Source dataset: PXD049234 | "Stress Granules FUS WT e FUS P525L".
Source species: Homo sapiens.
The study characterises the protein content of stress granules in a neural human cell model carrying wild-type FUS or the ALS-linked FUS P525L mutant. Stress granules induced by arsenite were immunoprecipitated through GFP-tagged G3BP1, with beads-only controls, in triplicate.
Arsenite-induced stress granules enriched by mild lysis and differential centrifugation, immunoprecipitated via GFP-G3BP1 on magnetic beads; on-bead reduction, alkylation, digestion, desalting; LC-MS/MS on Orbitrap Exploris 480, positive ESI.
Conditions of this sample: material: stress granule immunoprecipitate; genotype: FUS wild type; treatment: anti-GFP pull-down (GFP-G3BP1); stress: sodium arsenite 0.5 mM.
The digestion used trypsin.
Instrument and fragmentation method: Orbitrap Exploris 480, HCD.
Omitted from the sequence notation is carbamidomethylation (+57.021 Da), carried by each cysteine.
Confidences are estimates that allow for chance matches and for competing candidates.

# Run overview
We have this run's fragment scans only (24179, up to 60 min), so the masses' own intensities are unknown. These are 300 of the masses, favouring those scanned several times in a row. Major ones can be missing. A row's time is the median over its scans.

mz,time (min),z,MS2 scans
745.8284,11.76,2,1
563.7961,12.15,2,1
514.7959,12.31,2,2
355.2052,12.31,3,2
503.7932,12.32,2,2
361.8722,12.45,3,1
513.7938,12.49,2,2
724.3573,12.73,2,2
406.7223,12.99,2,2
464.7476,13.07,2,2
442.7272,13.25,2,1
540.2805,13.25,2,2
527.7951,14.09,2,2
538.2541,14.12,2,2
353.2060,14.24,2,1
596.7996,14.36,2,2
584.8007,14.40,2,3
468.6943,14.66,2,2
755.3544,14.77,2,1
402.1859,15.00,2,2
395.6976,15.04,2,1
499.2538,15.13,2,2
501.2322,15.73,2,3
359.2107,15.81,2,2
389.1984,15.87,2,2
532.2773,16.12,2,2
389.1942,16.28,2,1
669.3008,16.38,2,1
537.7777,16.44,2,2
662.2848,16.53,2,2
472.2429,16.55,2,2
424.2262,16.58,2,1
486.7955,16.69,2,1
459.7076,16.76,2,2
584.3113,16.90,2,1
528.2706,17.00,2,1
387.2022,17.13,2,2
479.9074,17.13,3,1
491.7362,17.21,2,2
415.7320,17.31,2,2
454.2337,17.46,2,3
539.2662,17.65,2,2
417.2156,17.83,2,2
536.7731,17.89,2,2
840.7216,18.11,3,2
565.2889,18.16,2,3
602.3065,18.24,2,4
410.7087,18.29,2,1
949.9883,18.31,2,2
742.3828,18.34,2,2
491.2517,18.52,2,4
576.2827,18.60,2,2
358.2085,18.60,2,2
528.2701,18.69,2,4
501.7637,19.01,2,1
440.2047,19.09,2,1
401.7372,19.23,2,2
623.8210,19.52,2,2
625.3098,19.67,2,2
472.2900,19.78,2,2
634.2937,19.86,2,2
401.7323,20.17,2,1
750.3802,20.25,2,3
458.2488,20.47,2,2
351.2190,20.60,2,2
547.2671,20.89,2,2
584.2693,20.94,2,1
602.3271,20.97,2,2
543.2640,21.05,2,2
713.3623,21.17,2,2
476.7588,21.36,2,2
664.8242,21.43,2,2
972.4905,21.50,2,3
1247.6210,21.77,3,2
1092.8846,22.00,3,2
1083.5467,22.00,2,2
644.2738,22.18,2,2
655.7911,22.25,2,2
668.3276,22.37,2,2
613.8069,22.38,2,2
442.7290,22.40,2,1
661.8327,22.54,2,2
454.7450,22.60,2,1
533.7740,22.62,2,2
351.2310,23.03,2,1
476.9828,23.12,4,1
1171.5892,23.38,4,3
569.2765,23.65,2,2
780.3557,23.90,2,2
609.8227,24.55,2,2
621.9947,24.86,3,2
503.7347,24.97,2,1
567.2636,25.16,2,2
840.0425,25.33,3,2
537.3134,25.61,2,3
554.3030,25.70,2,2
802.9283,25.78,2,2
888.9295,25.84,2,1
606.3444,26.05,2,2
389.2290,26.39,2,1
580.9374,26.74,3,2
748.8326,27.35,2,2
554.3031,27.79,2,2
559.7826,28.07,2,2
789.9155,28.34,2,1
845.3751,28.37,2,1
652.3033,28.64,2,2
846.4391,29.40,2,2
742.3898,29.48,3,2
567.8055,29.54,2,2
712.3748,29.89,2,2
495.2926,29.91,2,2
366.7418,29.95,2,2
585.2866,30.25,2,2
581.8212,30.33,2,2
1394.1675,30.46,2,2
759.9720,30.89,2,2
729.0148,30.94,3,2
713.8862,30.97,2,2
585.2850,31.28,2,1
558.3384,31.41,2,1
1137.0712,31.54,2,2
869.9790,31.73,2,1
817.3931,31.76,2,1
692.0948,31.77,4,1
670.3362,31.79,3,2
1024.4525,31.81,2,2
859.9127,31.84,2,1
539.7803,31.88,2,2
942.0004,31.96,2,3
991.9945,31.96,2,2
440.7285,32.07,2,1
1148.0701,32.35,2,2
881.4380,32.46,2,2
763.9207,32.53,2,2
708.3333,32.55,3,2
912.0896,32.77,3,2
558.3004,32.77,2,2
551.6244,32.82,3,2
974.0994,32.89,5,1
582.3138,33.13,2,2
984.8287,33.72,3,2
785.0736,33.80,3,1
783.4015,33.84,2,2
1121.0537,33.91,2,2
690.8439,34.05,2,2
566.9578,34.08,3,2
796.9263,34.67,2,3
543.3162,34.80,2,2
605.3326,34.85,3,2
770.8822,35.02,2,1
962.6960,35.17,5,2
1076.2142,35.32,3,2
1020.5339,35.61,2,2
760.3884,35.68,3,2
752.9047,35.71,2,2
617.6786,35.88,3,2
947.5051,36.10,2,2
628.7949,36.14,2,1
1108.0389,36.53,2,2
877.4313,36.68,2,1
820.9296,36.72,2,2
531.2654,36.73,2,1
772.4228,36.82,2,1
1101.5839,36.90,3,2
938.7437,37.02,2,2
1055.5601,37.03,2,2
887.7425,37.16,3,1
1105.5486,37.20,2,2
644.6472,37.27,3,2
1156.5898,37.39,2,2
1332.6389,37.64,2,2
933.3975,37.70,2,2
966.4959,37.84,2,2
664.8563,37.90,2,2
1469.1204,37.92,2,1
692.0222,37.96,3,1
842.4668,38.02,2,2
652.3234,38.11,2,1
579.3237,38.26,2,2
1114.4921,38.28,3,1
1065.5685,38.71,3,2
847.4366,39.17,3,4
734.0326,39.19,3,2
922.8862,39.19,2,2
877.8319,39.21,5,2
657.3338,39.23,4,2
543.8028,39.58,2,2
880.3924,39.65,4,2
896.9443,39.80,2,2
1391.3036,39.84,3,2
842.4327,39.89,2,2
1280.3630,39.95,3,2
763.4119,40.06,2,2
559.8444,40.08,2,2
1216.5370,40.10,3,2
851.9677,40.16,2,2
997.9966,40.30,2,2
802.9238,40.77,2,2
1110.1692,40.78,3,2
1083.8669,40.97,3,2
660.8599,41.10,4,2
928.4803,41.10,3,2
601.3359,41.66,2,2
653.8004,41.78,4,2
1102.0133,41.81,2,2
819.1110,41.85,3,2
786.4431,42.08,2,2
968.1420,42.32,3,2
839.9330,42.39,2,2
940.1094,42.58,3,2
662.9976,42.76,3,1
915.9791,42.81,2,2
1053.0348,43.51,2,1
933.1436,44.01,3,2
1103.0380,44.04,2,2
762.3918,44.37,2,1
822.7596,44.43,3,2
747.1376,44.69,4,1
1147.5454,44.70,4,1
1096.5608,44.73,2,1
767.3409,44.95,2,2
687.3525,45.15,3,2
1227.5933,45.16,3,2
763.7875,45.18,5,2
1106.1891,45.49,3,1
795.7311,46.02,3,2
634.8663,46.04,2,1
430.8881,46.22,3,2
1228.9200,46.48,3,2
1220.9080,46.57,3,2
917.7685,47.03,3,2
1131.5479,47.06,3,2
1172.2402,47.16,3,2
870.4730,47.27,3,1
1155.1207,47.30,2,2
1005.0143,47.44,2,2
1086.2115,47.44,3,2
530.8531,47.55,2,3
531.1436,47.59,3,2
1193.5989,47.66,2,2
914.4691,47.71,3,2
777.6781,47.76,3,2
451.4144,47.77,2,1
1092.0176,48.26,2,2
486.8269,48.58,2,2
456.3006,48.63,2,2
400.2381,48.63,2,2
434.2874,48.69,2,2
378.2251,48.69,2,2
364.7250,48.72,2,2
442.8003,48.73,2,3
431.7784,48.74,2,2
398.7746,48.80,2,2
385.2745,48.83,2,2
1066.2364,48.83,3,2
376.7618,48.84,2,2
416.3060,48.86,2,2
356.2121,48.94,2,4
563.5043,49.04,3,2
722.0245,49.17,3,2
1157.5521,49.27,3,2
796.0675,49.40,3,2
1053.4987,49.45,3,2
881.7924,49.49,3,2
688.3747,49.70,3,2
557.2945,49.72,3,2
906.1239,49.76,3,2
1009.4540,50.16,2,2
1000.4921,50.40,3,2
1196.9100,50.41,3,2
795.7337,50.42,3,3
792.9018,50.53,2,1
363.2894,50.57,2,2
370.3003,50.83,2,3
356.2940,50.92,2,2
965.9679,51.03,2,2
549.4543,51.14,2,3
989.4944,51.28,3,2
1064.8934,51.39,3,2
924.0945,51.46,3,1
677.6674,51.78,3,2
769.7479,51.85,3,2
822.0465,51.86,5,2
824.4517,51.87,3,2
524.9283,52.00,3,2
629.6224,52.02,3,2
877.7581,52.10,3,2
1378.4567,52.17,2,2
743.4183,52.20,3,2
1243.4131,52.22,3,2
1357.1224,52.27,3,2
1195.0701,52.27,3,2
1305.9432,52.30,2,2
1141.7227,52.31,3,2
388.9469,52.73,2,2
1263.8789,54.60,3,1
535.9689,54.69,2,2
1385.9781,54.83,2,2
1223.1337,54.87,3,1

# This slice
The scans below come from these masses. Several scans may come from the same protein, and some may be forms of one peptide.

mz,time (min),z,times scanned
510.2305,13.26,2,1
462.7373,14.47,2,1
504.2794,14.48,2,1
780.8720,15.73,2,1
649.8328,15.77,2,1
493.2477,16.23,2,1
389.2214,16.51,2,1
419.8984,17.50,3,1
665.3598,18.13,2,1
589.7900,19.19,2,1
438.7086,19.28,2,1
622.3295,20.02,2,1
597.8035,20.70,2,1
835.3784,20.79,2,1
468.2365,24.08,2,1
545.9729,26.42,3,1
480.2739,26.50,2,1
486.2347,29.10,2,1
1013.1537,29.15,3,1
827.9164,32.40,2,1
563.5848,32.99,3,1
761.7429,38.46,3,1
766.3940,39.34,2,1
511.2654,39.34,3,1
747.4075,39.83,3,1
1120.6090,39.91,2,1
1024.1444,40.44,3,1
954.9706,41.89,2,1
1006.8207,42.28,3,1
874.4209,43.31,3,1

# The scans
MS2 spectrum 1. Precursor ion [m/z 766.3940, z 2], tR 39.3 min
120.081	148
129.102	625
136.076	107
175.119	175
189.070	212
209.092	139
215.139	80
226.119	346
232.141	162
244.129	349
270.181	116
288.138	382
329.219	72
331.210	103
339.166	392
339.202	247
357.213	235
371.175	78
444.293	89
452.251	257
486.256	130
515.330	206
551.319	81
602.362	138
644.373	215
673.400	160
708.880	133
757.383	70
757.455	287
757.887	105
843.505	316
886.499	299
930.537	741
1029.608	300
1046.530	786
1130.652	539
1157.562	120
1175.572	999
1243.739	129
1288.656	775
First choice: DKLECELEALVGR - 99%
Fragment assignments: 175.119 (y1), 226.119 (b2-H2O), 232.141 (y2), 244.129 (b2), 270.181 (internal-LVG), 329.219 (a3), 331.210 (y3), 339.202 (b3-H2O), 357.213 (b3), 444.293 (y4), 486.256 (b4), 515.330 (y5), 644.373 (y6), 708.880 (y12²⁺), 757.383 (parent-H2O²⁺), 757.455 (y7), 757.887 (parent-NH3²⁺), 886.499 (y8), 1046.530 (y9), 1157.562 (y10-H2O), 1175.572 (y10), 1288.656 (y11)

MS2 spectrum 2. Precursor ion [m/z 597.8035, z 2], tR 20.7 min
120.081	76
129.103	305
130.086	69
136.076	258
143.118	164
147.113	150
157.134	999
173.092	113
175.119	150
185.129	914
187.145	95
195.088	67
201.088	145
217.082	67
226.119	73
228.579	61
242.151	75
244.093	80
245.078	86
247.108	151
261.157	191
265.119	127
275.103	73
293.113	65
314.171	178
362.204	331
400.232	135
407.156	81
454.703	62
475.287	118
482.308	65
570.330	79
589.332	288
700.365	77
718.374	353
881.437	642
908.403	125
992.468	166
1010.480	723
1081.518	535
First choice: LAEYENLTNK - 99%
Fragment assignments: 129.103 (y1-H2O), 130.086 (y1-NH3), 136.076 (imm(Y)), 147.113 (y1), 157.134 (a2), 173.092 (internal-AE-CO), 185.129 (b2), 201.088 (internal-AE), 244.093 (internal-EN), 261.157 (y2), 265.119 (internal-EY-CO), 275.103 (internal-EY-H2O), 293.113 (internal-EY), 314.171 (b3), 362.204 (y3), 407.156 (internal-YEN), 475.287 (y4), 589.332 (y5), 700.365 (y6-H2O), 718.374 (y6), 881.437 (y7), 992.468 (y8-H2O), 1010.480 (y8), 1081.518 (y9)

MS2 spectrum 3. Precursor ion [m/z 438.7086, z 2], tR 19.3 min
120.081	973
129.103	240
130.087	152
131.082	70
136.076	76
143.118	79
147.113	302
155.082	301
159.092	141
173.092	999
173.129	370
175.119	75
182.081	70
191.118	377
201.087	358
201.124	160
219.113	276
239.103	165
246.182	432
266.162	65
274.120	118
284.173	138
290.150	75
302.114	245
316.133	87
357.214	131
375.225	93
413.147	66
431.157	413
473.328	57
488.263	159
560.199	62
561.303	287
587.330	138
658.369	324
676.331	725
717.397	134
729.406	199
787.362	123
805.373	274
First choice: AEDWEVK - 99%
Fragment assignments: 129.103 (y1-H2O), 130.087 (y1-NH3), 147.113 (y1), 159.092 (imm(W)), 173.092 (a2), 201.087 (b2), 246.182 (y2), 274.120 (internal-DW-CO), 302.114 (internal-DW), 357.214 (y3-H2O), 375.225 (y3), 413.147 (internal-EDW-H2O), 431.157 (internal-EDW), 560.199 (internal-EDWE), 561.303 (y4), 676.331 (y5), 787.362 (y6-H2O), 805.373 (y6)
Further peaks fit a co-eluting peptide: FAAVGFHK (2+, m/z 438.74): 219.113 (b2), 284.173 (y2), 290.150 (b3), 488.263 (y4), 587.330 (y5), 658.369 (y6), 729.406 (y7)

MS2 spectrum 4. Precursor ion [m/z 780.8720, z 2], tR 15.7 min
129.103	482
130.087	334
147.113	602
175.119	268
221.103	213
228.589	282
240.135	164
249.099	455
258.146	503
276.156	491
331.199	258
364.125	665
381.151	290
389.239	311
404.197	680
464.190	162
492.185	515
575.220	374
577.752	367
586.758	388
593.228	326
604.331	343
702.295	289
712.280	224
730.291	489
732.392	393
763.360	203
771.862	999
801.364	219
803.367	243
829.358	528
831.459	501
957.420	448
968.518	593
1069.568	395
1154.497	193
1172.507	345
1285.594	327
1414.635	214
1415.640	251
First choice: (pyro)-QHDQTHVQSQLEK - 99%
Fragment assignments: 129.103 (y1-H2O), 130.087 (y1-NH3), 147.113 (y1), 221.103 (a2), 249.099 (b2), 258.146 (y2-H2O), 276.156 (y2), 364.125 (b3), 381.151 (internal-HDQ), 389.239 (y3), 464.190 (a4), 492.185 (b4), 575.220 (b5-H2O), 577.752 (b10-H2O²⁺), 586.758 (b10²⁺), 593.228 (b5), 604.331 (y5), 702.295 (a6), 712.280 (b6-H2O), 730.291 (b6), 732.392 (y6), 771.862 (parent-H2O²⁺), 801.364 (a7), 829.358 (b7), 831.459 (y7), 957.420 (b8), 968.518 (y8), 1069.568 (y9), 1154.497 (b10-H2O), 1172.507 (b10), 1285.594 (b11), 1414.635 (b12), 1415.640 (b12 iso1)

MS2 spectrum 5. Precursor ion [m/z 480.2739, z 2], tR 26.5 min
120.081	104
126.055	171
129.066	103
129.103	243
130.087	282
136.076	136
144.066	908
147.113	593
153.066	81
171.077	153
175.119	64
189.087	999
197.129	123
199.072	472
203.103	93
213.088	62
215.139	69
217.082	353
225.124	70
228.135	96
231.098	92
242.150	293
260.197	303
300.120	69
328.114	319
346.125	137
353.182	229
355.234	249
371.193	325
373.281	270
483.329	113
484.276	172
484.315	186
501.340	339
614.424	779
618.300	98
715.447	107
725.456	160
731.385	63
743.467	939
First choice: DTEIQLLK - 99%
Fragment assignments: 129.103 (y1-H2O), 130.087 (y1-NH3), 147.113 (y1), 189.087 (a2), 199.072 (b2-H2O), 203.103 (internal-TE-CO), 213.088 (internal-TE-H2O), 217.082 (b2), 231.098 (internal-TE), 242.150 (internal-IQ), 260.197 (y2), 328.114 (b3-H2O), 346.125 (b3), 353.182 (internal-EIQ-H2O), 355.234 (internal-IQL), 371.193 (internal-EIQ), 373.281 (y3), 483.329 (y4-H2O), 484.276 (internal-EIQL), 484.315 (y4-NH3), 501.340 (y4), 614.424 (y5), 725.456 (y6-H2O), 743.467 (y6)

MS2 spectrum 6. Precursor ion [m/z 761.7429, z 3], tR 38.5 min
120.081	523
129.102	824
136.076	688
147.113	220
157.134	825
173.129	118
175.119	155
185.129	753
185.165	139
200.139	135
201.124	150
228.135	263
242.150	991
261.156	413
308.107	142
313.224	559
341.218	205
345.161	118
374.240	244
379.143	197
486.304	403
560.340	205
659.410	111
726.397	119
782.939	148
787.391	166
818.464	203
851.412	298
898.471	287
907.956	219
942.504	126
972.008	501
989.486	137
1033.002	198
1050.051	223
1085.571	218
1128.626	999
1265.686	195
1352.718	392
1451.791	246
First choice: IAGVFCAIVSHPADSVVSVLNK - 99%
Fragment assignments: 120.081 (imm(F)), 129.102 (y1-H2O), 147.113 (y1), 157.134 (a2), 185.129 (b2), 200.139 (internal-LN-CO), 228.135 (internal-LN), 242.150 (b3), 261.156 (y2), 308.107 (internal-FC), 313.224 (a4), 341.218 (b4), 345.161 (internal-CAI), 374.240 (y3), 379.143 (internal-FCA), 560.340 (y5), 659.410 (y6), 726.397 (y14²⁺), 782.939 (y15²⁺), 818.464 (y16²⁺), 898.471 (y17²⁺), 972.008 (y18²⁺), 1050.051 (y20²⁺), 1085.571 (y21²⁺), 1128.626 (y11), 1265.686 (y12), 1352.718 (y13), 1451.791 (y14)

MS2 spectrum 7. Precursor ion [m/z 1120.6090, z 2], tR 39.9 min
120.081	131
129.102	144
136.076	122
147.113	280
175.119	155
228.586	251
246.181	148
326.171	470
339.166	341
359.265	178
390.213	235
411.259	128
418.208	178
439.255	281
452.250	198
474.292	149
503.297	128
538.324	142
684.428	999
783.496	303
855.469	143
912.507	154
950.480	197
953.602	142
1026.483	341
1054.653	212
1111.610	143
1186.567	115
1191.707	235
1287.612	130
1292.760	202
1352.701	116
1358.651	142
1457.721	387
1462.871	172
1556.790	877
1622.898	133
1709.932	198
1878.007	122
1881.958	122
First choice: GFGGVLSCGLTHTAVVPLDLVK - 99%
Fragment assignments: 120.081 (imm(F)), 129.102 (y1-H2O), 147.113 (y1), 246.181 (y2), 326.171 (internal-PLD), 359.265 (y3), 390.213 (a5), 418.208 (b5), 439.255 (internal-PLDL), 474.292 (y4), 538.324 (internal-PLDLV), 684.428 (y6), 783.496 (y7), 855.469 (y16²⁺), 953.602 (y9), 1054.653 (y10), 1111.610 (parent-H2O²⁺), 1186.567 (b12), 1191.707 (y11), 1287.612 (b13), 1292.760 (y12), 1358.651 (b14), 1457.721 (b15), 1462.871 (y14), 1556.790 (b16), 1622.898 (y15), 1709.932 (y16), 1881.958 (b19)

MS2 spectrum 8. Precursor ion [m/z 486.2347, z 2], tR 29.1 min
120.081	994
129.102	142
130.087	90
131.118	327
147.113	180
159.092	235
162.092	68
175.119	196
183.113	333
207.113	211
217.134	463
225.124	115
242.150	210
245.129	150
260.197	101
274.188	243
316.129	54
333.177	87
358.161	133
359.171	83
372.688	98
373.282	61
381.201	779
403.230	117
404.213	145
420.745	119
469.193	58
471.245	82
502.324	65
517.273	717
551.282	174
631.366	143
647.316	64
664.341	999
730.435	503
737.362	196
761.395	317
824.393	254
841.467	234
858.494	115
First choice: FSWFAGEK - 99%
Fragment assignments: 120.081 (imm(F)), 129.102 (y1-H2O), 130.087 (y1-NH3), 147.113 (y1), 159.092 (imm(W)), 207.113 (a2), 333.177 (y3), 404.213 (y4), 551.282 (y5), 737.362 (y6), 824.393 (y7)

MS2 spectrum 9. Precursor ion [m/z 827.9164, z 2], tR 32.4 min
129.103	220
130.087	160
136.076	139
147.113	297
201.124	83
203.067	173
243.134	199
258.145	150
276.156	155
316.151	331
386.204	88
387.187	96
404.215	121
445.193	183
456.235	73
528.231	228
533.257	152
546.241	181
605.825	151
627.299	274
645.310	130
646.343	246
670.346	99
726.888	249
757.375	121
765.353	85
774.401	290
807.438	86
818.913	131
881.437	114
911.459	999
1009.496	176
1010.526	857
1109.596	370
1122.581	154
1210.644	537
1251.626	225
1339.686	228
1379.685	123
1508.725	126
First choice: SDLETVVHQLEQEK - 99%
Fragment assignments: 129.103 (y1-H2O), 130.087 (y1-NH3), 147.113 (y1), 201.124 (internal-TV), 203.067 (b2), 243.134 (internal-LE), 258.145 (y2-H2O), 276.156 (y2), 316.151 (b3), 386.204 (y3-H2O), 387.187 (y3-NH3), 404.215 (y3), 445.193 (b4), 456.235 (y7²⁺), 528.231 (b5-H2O), 533.257 (y4), 546.241 (b5), 605.825 (y10²⁺), 627.299 (b6-H2O), 645.310 (b6), 646.343 (y5), 670.346 (y11²⁺), 726.888 (y12²⁺), 757.375 (y6-NH3), 774.401 (y6), 818.913 (parent-H2O²⁺), 881.437 (b8), 911.459 (y7), 1009.496 (b9), 1010.526 (y8), 1109.596 (y9), 1122.581 (b10), 1210.644 (y10), 1251.626 (b11), 1339.686 (y11), 1379.685 (b12), 1508.725 (b13)

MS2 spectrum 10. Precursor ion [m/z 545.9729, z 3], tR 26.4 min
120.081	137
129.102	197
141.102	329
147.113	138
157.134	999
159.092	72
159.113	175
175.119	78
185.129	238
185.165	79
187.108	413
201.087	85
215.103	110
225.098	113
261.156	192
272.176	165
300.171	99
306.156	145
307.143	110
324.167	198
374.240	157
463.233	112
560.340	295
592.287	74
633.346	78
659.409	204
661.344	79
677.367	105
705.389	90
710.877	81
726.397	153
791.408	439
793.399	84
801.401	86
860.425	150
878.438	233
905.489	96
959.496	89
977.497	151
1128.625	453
Relative to scan 6, this peptide measures about 647.31 Da lighter. The peaks in common include that scan's y1, y2, y3, y5, y6, y11 and y14²⁺.
First choice: AIVSHPADSVVSVLNK - 99%
Fragment assignments: 129.102 (y1-H2O), 147.113 (y1), 157.134 (a2), 159.113 (internal-VS-CO), 185.129 (b2), 187.108 (internal-VS), 225.098 (internal-SH), 261.156 (y2), 306.156 (internal-HPA), 324.167 (internal-VSH), 374.240 (y3), 560.340 (y5), 633.346 (y12²⁺), 659.409 (y6), 726.397 (y14²⁺), 791.408 (b8), 860.425 (b9-H2O), 878.438 (b9), 959.496 (b10-H2O), 977.497 (b10), 1128.625 (y11)

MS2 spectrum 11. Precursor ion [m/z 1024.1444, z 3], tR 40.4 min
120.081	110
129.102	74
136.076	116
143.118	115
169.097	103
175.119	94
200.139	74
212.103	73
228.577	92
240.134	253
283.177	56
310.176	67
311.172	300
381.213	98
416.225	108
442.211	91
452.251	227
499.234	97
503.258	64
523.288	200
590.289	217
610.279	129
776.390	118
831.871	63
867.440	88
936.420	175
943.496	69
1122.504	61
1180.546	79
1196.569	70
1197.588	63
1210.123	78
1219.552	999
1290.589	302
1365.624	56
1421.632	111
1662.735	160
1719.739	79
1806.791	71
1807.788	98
First choice: (ac)-AVPAAAMGPSALGQSGPGSMAPWCSVSSGPSR - 99%
Fragment assignments: 169.097 (internal-PA), 175.119 (y1), 212.103 (internal-GPG), 240.134 (internal-PAA), 310.176 (b3), 311.172 (internal-PAAA), 381.213 (b4), 416.225 (y4), 442.211 (internal-PAAAM), 452.251 (b5), 499.234 (internal-PAAAMG), 503.258 (y5), 523.288 (b6), 590.289 (y6), 610.279 (y11²⁺), 776.390 (y8), 831.871 (y16²⁺), 936.420 (y9), 1122.504 (y10), 1180.546 (y24²⁺), 1219.552 (y11), 1290.589 (y12), 1421.632 (y13), 1662.735 (y16), 1806.791 (y18), 1807.788 (y18 iso1)

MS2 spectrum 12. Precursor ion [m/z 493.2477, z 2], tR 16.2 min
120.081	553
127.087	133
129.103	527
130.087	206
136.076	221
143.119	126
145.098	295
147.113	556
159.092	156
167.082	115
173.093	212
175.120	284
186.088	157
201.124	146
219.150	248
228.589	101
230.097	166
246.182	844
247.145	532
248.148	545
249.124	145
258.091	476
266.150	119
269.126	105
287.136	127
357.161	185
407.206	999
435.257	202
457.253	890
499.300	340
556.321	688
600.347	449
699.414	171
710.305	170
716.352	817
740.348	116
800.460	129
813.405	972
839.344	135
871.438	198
First choice: ATPCVPNAR - 99%
Fragment assignments: 145.098 (a2), 173.093 (b2), 175.120 (y1), 357.161 (internal-PCV), 407.206 (y7²⁺), 457.253 (y4), 556.321 (y5), 716.352 (y6), 740.348 (b7), 813.405 (y7)

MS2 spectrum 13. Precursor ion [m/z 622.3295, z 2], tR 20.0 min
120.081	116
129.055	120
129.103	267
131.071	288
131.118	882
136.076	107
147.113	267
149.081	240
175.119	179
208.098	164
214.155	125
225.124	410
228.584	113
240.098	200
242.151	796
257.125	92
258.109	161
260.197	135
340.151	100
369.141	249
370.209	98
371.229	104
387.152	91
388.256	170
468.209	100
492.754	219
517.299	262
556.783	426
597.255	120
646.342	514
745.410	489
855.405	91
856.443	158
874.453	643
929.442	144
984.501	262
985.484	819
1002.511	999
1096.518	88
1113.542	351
First choice: LQQEVEEQLK - 99%
Fragment assignments: 129.103 (y1-H2O), 147.113 (y1), 214.155 (a2), 225.124 (b2-NH3), 240.098 (internal-QE-H2O), 242.151 (b2), 257.125 (internal-QQ), 258.109 (internal-QE), 260.197 (y2), 369.141 (internal-EEQ-H2O), 370.209 (b3), 371.229 (y3-NH3), 387.152 (internal-EEQ), 388.256 (y3), 492.754 (y8-H2O²⁺), 517.299 (y4), 556.783 (y9-H2O²⁺), 646.342 (y5), 745.410 (y6), 856.443 (y7-H2O), 874.453 (y7), 984.501 (y8-H2O), 985.484 (y8-NH3), 1002.511 (y8), 1113.542 (y9-NH3)

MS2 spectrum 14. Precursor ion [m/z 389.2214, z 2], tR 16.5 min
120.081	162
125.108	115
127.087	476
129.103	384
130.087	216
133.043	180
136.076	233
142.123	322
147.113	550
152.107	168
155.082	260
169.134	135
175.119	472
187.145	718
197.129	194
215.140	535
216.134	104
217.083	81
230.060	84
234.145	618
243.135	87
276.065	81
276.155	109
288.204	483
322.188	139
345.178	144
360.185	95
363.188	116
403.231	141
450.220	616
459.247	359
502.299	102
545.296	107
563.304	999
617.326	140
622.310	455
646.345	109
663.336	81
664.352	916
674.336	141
First choice: LTLSESK - 99%
Fragment assignments: 129.103 (y1-H2O), 130.087 (y1-NH3), 147.113 (y1), 187.145 (a2), 197.129 (b2-H2O), 215.140 (b2), 216.134 (y2-H2O), 217.083 (internal-SE), 234.145 (y2), 345.178 (y3-H2O), 363.188 (y3), 450.220 (y4), 545.296 (y5-H2O), 563.304 (y5), 646.345 (y6-H2O), 664.352 (y6)

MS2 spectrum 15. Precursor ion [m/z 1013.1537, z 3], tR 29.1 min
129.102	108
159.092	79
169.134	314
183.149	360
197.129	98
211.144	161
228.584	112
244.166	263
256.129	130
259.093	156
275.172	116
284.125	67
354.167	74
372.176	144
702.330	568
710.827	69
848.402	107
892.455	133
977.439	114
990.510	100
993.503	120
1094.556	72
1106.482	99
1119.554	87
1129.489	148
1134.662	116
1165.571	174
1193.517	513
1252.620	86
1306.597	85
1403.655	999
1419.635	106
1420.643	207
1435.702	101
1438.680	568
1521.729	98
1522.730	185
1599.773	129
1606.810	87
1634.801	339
First choice: SSVSDAPVHITASGEPVPISEESEELDQK - 90%
Fragment assignments: 129.102 (y1-H2O), 169.134 (internal-PV-CO), 183.149 (internal-PI-CO), 197.129 (internal-PV), 211.144 (internal-PI), 256.129 (b3-H2O), 259.093 (internal-EE), 275.172 (y2), 284.125 (internal-DAP), 372.176 (y6-H2O²⁺), 702.330 (y12²⁺), 848.402 (y7), 977.439 (y8), 993.503 (b10), 1094.556 (b11), 1106.482 (y9), 1165.571 (b12), 1193.517 (y10), 1252.620 (b13), 1306.597 (y11), 1403.655 (y12), 1438.680 (b15), 1599.773 (y14), 1606.810 (a17), 1634.801 (b17)

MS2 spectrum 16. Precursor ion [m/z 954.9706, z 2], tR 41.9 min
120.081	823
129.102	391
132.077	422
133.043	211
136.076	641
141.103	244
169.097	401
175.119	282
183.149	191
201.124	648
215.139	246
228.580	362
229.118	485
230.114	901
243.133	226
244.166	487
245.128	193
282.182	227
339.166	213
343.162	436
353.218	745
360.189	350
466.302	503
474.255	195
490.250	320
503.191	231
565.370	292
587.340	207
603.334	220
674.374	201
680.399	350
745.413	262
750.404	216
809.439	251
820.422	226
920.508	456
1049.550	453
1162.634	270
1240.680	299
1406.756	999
First choice: DLNCPFLEGLYITEPK - 99%
Fragment assignments: 120.081 (imm(F)), 129.102 (y1-H2O), 133.043 (imm(C(cam))), 136.076 (imm(Y)), 201.124 (a2), 215.139 (internal-IT), 229.118 (b2), 243.133 (internal-LE), 244.166 (y2), 245.128 (internal-PF), 343.162 (b3), 474.255 (y4), 503.191 (b4), 587.340 (y5), 750.404 (y6), 920.508 (y8), 1049.550 (y9), 1162.634 (y10), 1406.756 (y12)

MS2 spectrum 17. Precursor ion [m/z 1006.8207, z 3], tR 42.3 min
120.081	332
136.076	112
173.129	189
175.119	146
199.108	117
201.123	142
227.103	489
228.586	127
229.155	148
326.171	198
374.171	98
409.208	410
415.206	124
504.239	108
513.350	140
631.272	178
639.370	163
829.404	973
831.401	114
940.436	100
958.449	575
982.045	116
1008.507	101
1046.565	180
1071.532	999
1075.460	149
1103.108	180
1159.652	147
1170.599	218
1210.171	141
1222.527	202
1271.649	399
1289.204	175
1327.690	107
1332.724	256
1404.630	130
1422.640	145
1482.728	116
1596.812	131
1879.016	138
First choice: SLPEFQESVEEFPEVTVIEPLDEEAR - 90%
Fragment assignments: 120.081 (imm(F)), 173.129 (a2), 175.119 (y1), 199.108 (internal-PE-CO), 201.123 (b2), 227.103 (internal-PE), 326.171 (internal-PEV), 374.171 (internal-PEF), 409.208 (b4-H2O), 415.206 (y7²⁺), 504.239 (y4), 631.272 (internal-PEFQE), 639.370 (internal-PEVTVI), 829.404 (y7), 940.436 (y8-H2O), 958.449 (y8), 1071.532 (y9), 1170.599 (y10), 1271.649 (y11), 1404.630 (b12-H2O), 1422.640 (b12), 1482.728 (y13-NH3), 1596.812 (y14)

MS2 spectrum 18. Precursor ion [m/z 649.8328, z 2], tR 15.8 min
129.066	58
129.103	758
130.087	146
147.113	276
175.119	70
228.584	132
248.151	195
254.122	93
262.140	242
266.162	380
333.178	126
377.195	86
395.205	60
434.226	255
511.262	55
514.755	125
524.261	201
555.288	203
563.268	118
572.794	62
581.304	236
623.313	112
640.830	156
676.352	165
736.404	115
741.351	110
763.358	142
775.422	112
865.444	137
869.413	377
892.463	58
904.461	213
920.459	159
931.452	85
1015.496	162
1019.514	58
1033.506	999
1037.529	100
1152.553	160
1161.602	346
First choice: HKEEVLETADK - 99%
Fragment assignments: 129.103 (y1-H2O), 130.087 (y1-NH3), 147.113 (y1), 248.151 (b2-H2O), 262.140 (y2), 266.162 (b2), 333.178 (y3), 377.195 (b3-H2O), 395.205 (b3), 434.226 (y4), 563.268 (y5), 572.794 (y10-NH3²⁺), 581.304 (y10²⁺), 623.313 (b5), 640.830 (parent-H2O²⁺), 676.352 (y6), 736.404 (b6), 775.422 (y7), 865.444 (b7), 904.461 (y8), 1015.496 (y9-H2O), 1019.514 (b9-H2O), 1033.506 (y9), 1037.529 (b9), 1152.553 (b10), 1161.602 (y10)

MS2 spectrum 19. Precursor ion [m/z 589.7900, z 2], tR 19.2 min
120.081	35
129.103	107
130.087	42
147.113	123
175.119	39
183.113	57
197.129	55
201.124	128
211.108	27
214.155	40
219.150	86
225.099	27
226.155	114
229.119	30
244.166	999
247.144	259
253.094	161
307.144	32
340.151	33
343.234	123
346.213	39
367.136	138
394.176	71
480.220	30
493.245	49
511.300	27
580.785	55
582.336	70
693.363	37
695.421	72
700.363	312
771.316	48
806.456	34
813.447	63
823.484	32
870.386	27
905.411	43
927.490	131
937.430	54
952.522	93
First choice: QLDETVVSCK - 90%
Fragment assignments: 129.103 (y1-H2O), 130.087 (y1-NH3), 147.113 (y1), 214.155 (a2), 307.144 (y2), 340.151 (b3-NH3), 394.176 (y3), 493.245 (y4), 580.785 (parent-H2O²⁺), 693.363 (y6), 937.430 (y8)

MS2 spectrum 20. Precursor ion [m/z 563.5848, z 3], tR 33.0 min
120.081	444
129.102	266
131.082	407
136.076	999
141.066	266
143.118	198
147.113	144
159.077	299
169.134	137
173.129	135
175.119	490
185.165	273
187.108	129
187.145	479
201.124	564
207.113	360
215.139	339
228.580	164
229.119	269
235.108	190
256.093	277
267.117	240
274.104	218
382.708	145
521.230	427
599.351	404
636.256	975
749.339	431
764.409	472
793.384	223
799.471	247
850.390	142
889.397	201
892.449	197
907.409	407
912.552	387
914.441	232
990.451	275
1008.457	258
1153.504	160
First choice: GTDIMYTGTLDCWR - 99%
Fragment assignments: 131.082 (a2), 136.076 (imm(Y)), 141.066 (b2-H2O), 159.077 (b2), 175.119 (y1), 187.145 (internal-TL-CO), 201.124 (internal-DI-CO), 215.139 (internal-TL), 229.119 (internal-DI), 256.093 (b3-H2O), 274.104 (b3), 521.230 (y3), 636.256 (y4), 749.339 (y5), 850.390 (y6), 889.397 (y7-H2O), 907.409 (y7), 990.451 (y8-H2O), 1008.457 (y8), 1153.504 (y9-H2O)

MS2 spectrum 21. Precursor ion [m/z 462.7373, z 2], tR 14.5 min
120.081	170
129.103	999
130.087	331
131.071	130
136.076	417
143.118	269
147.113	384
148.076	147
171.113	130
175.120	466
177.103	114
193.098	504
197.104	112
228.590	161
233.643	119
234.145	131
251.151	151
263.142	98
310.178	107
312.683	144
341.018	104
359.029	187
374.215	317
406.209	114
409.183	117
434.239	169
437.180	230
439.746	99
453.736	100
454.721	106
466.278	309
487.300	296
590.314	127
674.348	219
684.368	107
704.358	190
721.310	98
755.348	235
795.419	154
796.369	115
First choice: KLDEEYK - 85%
Fragment assignments: 129.103 (y1-H2O), 130.087 (y1-NH3), 136.076 (imm(Y)), 147.113 (y1), 310.178 (y2), 453.736 (parent-H2O²⁺), 796.369 (y6)

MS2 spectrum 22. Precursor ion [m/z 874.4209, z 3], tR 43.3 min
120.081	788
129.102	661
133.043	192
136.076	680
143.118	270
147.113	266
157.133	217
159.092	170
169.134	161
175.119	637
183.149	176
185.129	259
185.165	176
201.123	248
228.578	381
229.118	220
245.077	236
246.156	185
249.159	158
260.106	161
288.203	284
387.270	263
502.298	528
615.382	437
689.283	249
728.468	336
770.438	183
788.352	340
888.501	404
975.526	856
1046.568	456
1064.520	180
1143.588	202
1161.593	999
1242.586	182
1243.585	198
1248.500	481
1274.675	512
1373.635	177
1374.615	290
First choice: ALSCQEVTDDEVLDASCLLDVLR - 99%
Fragment assignments: 133.043 (imm(C(cam))), 157.133 (a2), 175.119 (y1), 185.129 (b2), 201.123 (internal-LS), 229.118 (internal-EV), 245.077 (internal-DE), 288.203 (y2), 387.270 (y3), 502.298 (y4), 615.382 (y5), 689.283 (b6), 728.468 (y6), 788.352 (b7), 888.501 (y7), 975.526 (y8), 1046.568 (y9), 1143.588 (y10-H2O), 1161.593 (y10), 1248.500 (b11), 1274.675 (y11)

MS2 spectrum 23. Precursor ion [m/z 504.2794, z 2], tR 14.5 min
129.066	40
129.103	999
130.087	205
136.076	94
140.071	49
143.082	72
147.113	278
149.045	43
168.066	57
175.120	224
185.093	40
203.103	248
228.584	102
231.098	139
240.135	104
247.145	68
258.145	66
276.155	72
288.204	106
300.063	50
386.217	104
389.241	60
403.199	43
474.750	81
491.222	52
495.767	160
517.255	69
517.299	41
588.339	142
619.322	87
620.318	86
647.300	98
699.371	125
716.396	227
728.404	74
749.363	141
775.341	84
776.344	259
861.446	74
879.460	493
First choice: KYQAQLEK - 99%
Fragment assignments: 129.103 (y1-H2O), 130.087 (y1-NH3), 136.076 (imm(Y)), 147.113 (y1), 258.145 (y2-H2O), 276.155 (y2), 389.241 (y3), 403.199 (b3-NH3), 495.767 (parent-NH3²⁺), 517.299 (y4), 588.339 (y5), 619.322 (b5), 699.371 (y6-NH3), 716.396 (y6), 861.446 (b7), 879.460 (y7)

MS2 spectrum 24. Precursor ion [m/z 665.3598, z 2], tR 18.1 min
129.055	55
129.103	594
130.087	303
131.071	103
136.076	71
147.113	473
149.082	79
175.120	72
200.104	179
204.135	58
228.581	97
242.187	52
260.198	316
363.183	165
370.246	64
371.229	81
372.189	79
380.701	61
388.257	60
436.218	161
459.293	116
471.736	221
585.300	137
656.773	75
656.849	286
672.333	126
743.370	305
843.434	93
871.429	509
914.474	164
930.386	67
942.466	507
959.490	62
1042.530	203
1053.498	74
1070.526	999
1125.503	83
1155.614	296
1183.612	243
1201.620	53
First choice: RGELESAQAQIK - 99%
Fragment assignments: 129.103 (y1-H2O), 130.087 (y1-NH3), 147.113 (y1), 200.104 (internal-AQ), 242.187 (y2-H2O), 260.198 (y2), 363.183 (b7-H2O²⁺), 370.246 (y3-H2O), 371.229 (y3-NH3), 372.189 (b7²⁺), 388.257 (y3), 436.218 (b8²⁺), 459.293 (y4), 471.736 (b9²⁺), 585.300 (b5), 656.849 (parent-NH3²⁺), 672.333 (b6), 743.370 (b7), 843.434 (a8), 871.429 (b8), 914.474 (a9), 942.466 (b9), 1042.530 (a10), 1053.498 (b10-NH3), 1070.526 (b10), 1155.614 (a11), 1183.612 (b11)

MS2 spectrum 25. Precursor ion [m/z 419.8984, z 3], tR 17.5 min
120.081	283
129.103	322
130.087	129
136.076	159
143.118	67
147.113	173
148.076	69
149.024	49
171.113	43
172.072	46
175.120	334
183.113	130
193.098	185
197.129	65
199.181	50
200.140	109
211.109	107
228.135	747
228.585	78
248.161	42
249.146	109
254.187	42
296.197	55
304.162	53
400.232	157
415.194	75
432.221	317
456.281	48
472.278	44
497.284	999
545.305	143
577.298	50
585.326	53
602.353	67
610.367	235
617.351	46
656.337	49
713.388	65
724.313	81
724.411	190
First choice: KVLDEQIQER - 99%
Fragment assignments: 175.120 (y1), 304.162 (y2), 415.194 (y3-NH3), 432.221 (y3), 456.281 (b4), 545.305 (y4), 585.326 (b5), 656.337 (y5-NH3), 713.388 (b6)

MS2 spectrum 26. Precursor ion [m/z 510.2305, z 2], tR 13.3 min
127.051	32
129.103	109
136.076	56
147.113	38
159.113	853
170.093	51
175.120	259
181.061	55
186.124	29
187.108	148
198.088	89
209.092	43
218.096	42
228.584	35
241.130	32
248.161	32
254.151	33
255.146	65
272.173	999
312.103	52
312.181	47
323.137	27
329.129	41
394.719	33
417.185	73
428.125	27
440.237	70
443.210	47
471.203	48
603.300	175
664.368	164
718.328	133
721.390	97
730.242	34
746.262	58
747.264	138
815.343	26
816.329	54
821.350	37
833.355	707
First choice: SVDDYQHR - 99%
Fragment assignments: 136.076 (imm(Y)), 159.113 (a2), 175.120 (y1), 187.108 (b2), 312.181 (y2), 417.185 (y6²⁺), 440.237 (y3), 603.300 (y4), 718.328 (y5), 815.343 (y6-H2O), 816.329 (y6-NH3), 833.355 (y6)

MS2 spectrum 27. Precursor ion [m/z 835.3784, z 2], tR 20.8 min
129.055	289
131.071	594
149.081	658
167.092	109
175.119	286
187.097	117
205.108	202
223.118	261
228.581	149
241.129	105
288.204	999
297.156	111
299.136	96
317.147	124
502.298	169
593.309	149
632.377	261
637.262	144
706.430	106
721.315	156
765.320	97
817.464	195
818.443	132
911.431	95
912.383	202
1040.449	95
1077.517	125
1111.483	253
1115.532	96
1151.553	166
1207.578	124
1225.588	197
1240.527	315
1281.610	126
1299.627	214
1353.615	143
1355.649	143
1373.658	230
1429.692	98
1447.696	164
First choice: TSQIEAQFQSDCQK - 99%
Fragment assignments: 299.136 (b3-H2O), 317.147 (b3), 637.262 (y5), 765.320 (y6), 912.383 (y7), 1040.449 (y8), 1111.483 (y9), 1240.527 (y10), 1353.615 (y11)

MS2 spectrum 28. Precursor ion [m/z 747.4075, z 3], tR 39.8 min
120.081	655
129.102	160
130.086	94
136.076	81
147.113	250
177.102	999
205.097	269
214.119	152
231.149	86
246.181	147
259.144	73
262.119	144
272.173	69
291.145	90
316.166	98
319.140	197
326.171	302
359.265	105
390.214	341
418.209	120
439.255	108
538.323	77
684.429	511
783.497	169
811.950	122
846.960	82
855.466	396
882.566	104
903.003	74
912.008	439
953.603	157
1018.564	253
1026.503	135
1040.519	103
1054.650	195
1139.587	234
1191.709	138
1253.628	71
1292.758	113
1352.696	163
The same neutral mass as scan 7, at another charge and at about the same time. Shared peaks include that scan's y3, y6, y7, y9, y10, y11, y12 and y16²⁺.
First choice: GFGGVLSCGLTHTAVVPLDLVK - 99%
Fragment assignments: 120.081 (imm(F)), 129.102 (y1-H2O), 130.086 (y1-NH3), 147.113 (y1), 177.102 (a2), 205.097 (b2), 214.119 (internal-GGV), 246.181 (y2), 262.119 (b3), 291.145 (a4), 319.140 (b4), 326.171 (internal-PLD), 359.265 (y3), 390.214 (a5), 418.209 (b5), 439.255 (internal-PLDL), 538.323 (internal-PLDLV), 684.429 (y6), 783.497 (y7), 811.950 (y15²⁺), 846.960 (y16-NH3²⁺), 855.466 (y16²⁺), 882.566 (y8), 903.003 (y17-H2O²⁺), 912.008 (y17²⁺), 953.603 (y9), 1018.564 (y20²⁺), 1054.650 (y10), 1191.709 (y11), 1292.758 (y12)

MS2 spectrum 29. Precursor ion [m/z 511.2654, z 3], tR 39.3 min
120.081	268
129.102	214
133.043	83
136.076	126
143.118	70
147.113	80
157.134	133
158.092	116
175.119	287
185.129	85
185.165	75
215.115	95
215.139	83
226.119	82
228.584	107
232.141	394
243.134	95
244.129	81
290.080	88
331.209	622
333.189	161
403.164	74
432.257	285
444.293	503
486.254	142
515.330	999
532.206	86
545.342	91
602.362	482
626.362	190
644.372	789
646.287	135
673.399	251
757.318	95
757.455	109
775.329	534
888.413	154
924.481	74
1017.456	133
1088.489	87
Same neutral mass as scan 1, in a different charge state and at about the same time. Shared peaks include scan 1's b4, y1, y2, y3, y4, y5, y6 and y7.
First choice: DKLECELEALVGR - 98%
Fragment assignments: 133.043 (imm(C(cam))), 157.134 (internal-AL-CO), 158.092 (y1-NH3), 175.119 (y1), 185.129 (internal-AL), 215.115 (y2-NH3), 215.139 (internal-LE-CO), 226.119 (b2-H2O), 232.141 (y2), 243.134 (internal-LE), 244.129 (b2), 290.080 (internal-EC), 331.209 (y3), 403.164 (internal-LEC), 444.293 (y4), 486.254 (b4), 515.330 (y5), 532.206 (internal-LECE), 626.362 (y6-H2O), 644.372 (y6), 646.287 (b5), 757.318 (b6-H2O), 757.455 (y7), 775.329 (b6), 888.413 (b7), 1017.456 (b8), 1088.489 (b9)

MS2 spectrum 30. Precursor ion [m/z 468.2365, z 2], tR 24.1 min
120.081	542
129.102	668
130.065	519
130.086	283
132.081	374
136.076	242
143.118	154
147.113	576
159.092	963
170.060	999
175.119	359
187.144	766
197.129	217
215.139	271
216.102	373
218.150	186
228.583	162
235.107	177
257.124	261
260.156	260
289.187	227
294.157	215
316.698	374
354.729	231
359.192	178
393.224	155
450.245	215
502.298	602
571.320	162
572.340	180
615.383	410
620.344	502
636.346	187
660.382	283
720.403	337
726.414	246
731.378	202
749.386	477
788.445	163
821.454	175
First choice: WESLMAAK - 99%
Fragment assignments: 129.102 (y1-H2O), 130.086 (y1-NH3), 147.113 (y1), 159.092 (imm(W)), 218.150 (y2), 289.187 (y3), 620.344 (y6), 731.378 (y7-H2O), 749.386 (y7)

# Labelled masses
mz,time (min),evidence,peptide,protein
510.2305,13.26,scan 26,SVDDYQHR,CEP135
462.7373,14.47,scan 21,KLDEEYK,NIN
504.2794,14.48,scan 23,KYQAQLEK,CEP57
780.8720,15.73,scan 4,(pyro)-QHDQTHVQSQLEK,CEP57
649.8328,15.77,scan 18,HKEEVLETADK,CEP135
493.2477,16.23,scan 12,ATPCVPNAR,CEP57
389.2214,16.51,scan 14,LTLSESK,CEP135
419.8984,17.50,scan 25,KVLDEQIQER,CEP57
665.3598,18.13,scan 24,RGELESAQAQIK,CEP135
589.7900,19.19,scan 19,QLDETVVSCK,NIN
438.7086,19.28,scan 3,AEDWEVK,CEP135
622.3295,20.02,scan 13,LQQEVEEQLK,HAUS4
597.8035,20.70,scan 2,LAEYENLTNK,NIN
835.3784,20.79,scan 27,TSQIEAQFQSDCQK,NIN
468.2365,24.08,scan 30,WESLMAAK,CEP135
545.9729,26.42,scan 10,AIVSHPADSVVSVLNK,SLC25A3 (or a close relative)
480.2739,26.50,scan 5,DTEIQLLK,CEP135
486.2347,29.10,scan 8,FSWFAGEK,GSTM3
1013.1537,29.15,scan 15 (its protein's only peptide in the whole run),SSVSDAPVHITASGEPVPISEESEELDQK,CHD1 (rests on one peptide)
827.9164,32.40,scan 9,SDLETVVHQLEQEK,CEP135
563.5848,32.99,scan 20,GTDIMYTGTLDCWR,SLC25A5
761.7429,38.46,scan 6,IAGVFCAIVSHPADSVVSVLNK,SLC25A3 (or a close relative)
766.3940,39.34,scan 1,DKLECELEALVGR,CEP57
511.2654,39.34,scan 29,DKLECELEALVGR,CEP57
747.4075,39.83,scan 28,GFGGVLSCGLTHTAVVPLDLVK,SLC25A3
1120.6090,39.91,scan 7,GFGGVLSCGLTHTAVVPLDLVK,SLC25A3
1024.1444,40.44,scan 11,(ac)-AVPAAAMGPSALGQSGPGSMAPWCSVSSGPSR,THOC3
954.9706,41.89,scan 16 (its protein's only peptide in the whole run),DLNCPFLEGLYITEPK,HAUS7 (rests on one peptide)
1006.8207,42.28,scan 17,SLPEFQESVEEFPEVTVIEPLDEEAR,NIN
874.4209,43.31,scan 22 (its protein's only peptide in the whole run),ALSCQEVTDDEVLDASCLLDVLR,USP30 (rests on one peptide)

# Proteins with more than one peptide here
- Scans 1, 4, 12, 23, 25 and 29: 5 peptides of Centrosomal protein of 57 kDa (CEP57, Q86XR8). These scans cover residues 106-115, 176-188, 249-257, 395-407 and 420-427 of its 500 residues.
- Scans 2, 17, 19, 21 and 27: 5 peptides of Ninein (NIN, Q8N4C6). These scans cover residues 109-134, 421-427, 494-503, 639-648 and 811-824 of its 2090 residues.
- Scans 3, 5, 9, 14, 18, 24, 26 and 30: 8 peptides of Centrosomal protein of 135 kDa (CEP135, Q66GS9). These scans cover residues 332-342, 390-403, 679-686, 691-702, 865-872, 890-896, 1055-1062 and 1065-1071 of its 1140 residues.
- Scans 6, 7, 10 and 28: 3 peptides of Isoform B of Solute carrier family 25 member 3 (SLC25A3, Q00325-2). These scans cover residues 68-89 and 271-292 of its 361 residues. 2 of the peptides could also come from a close relative.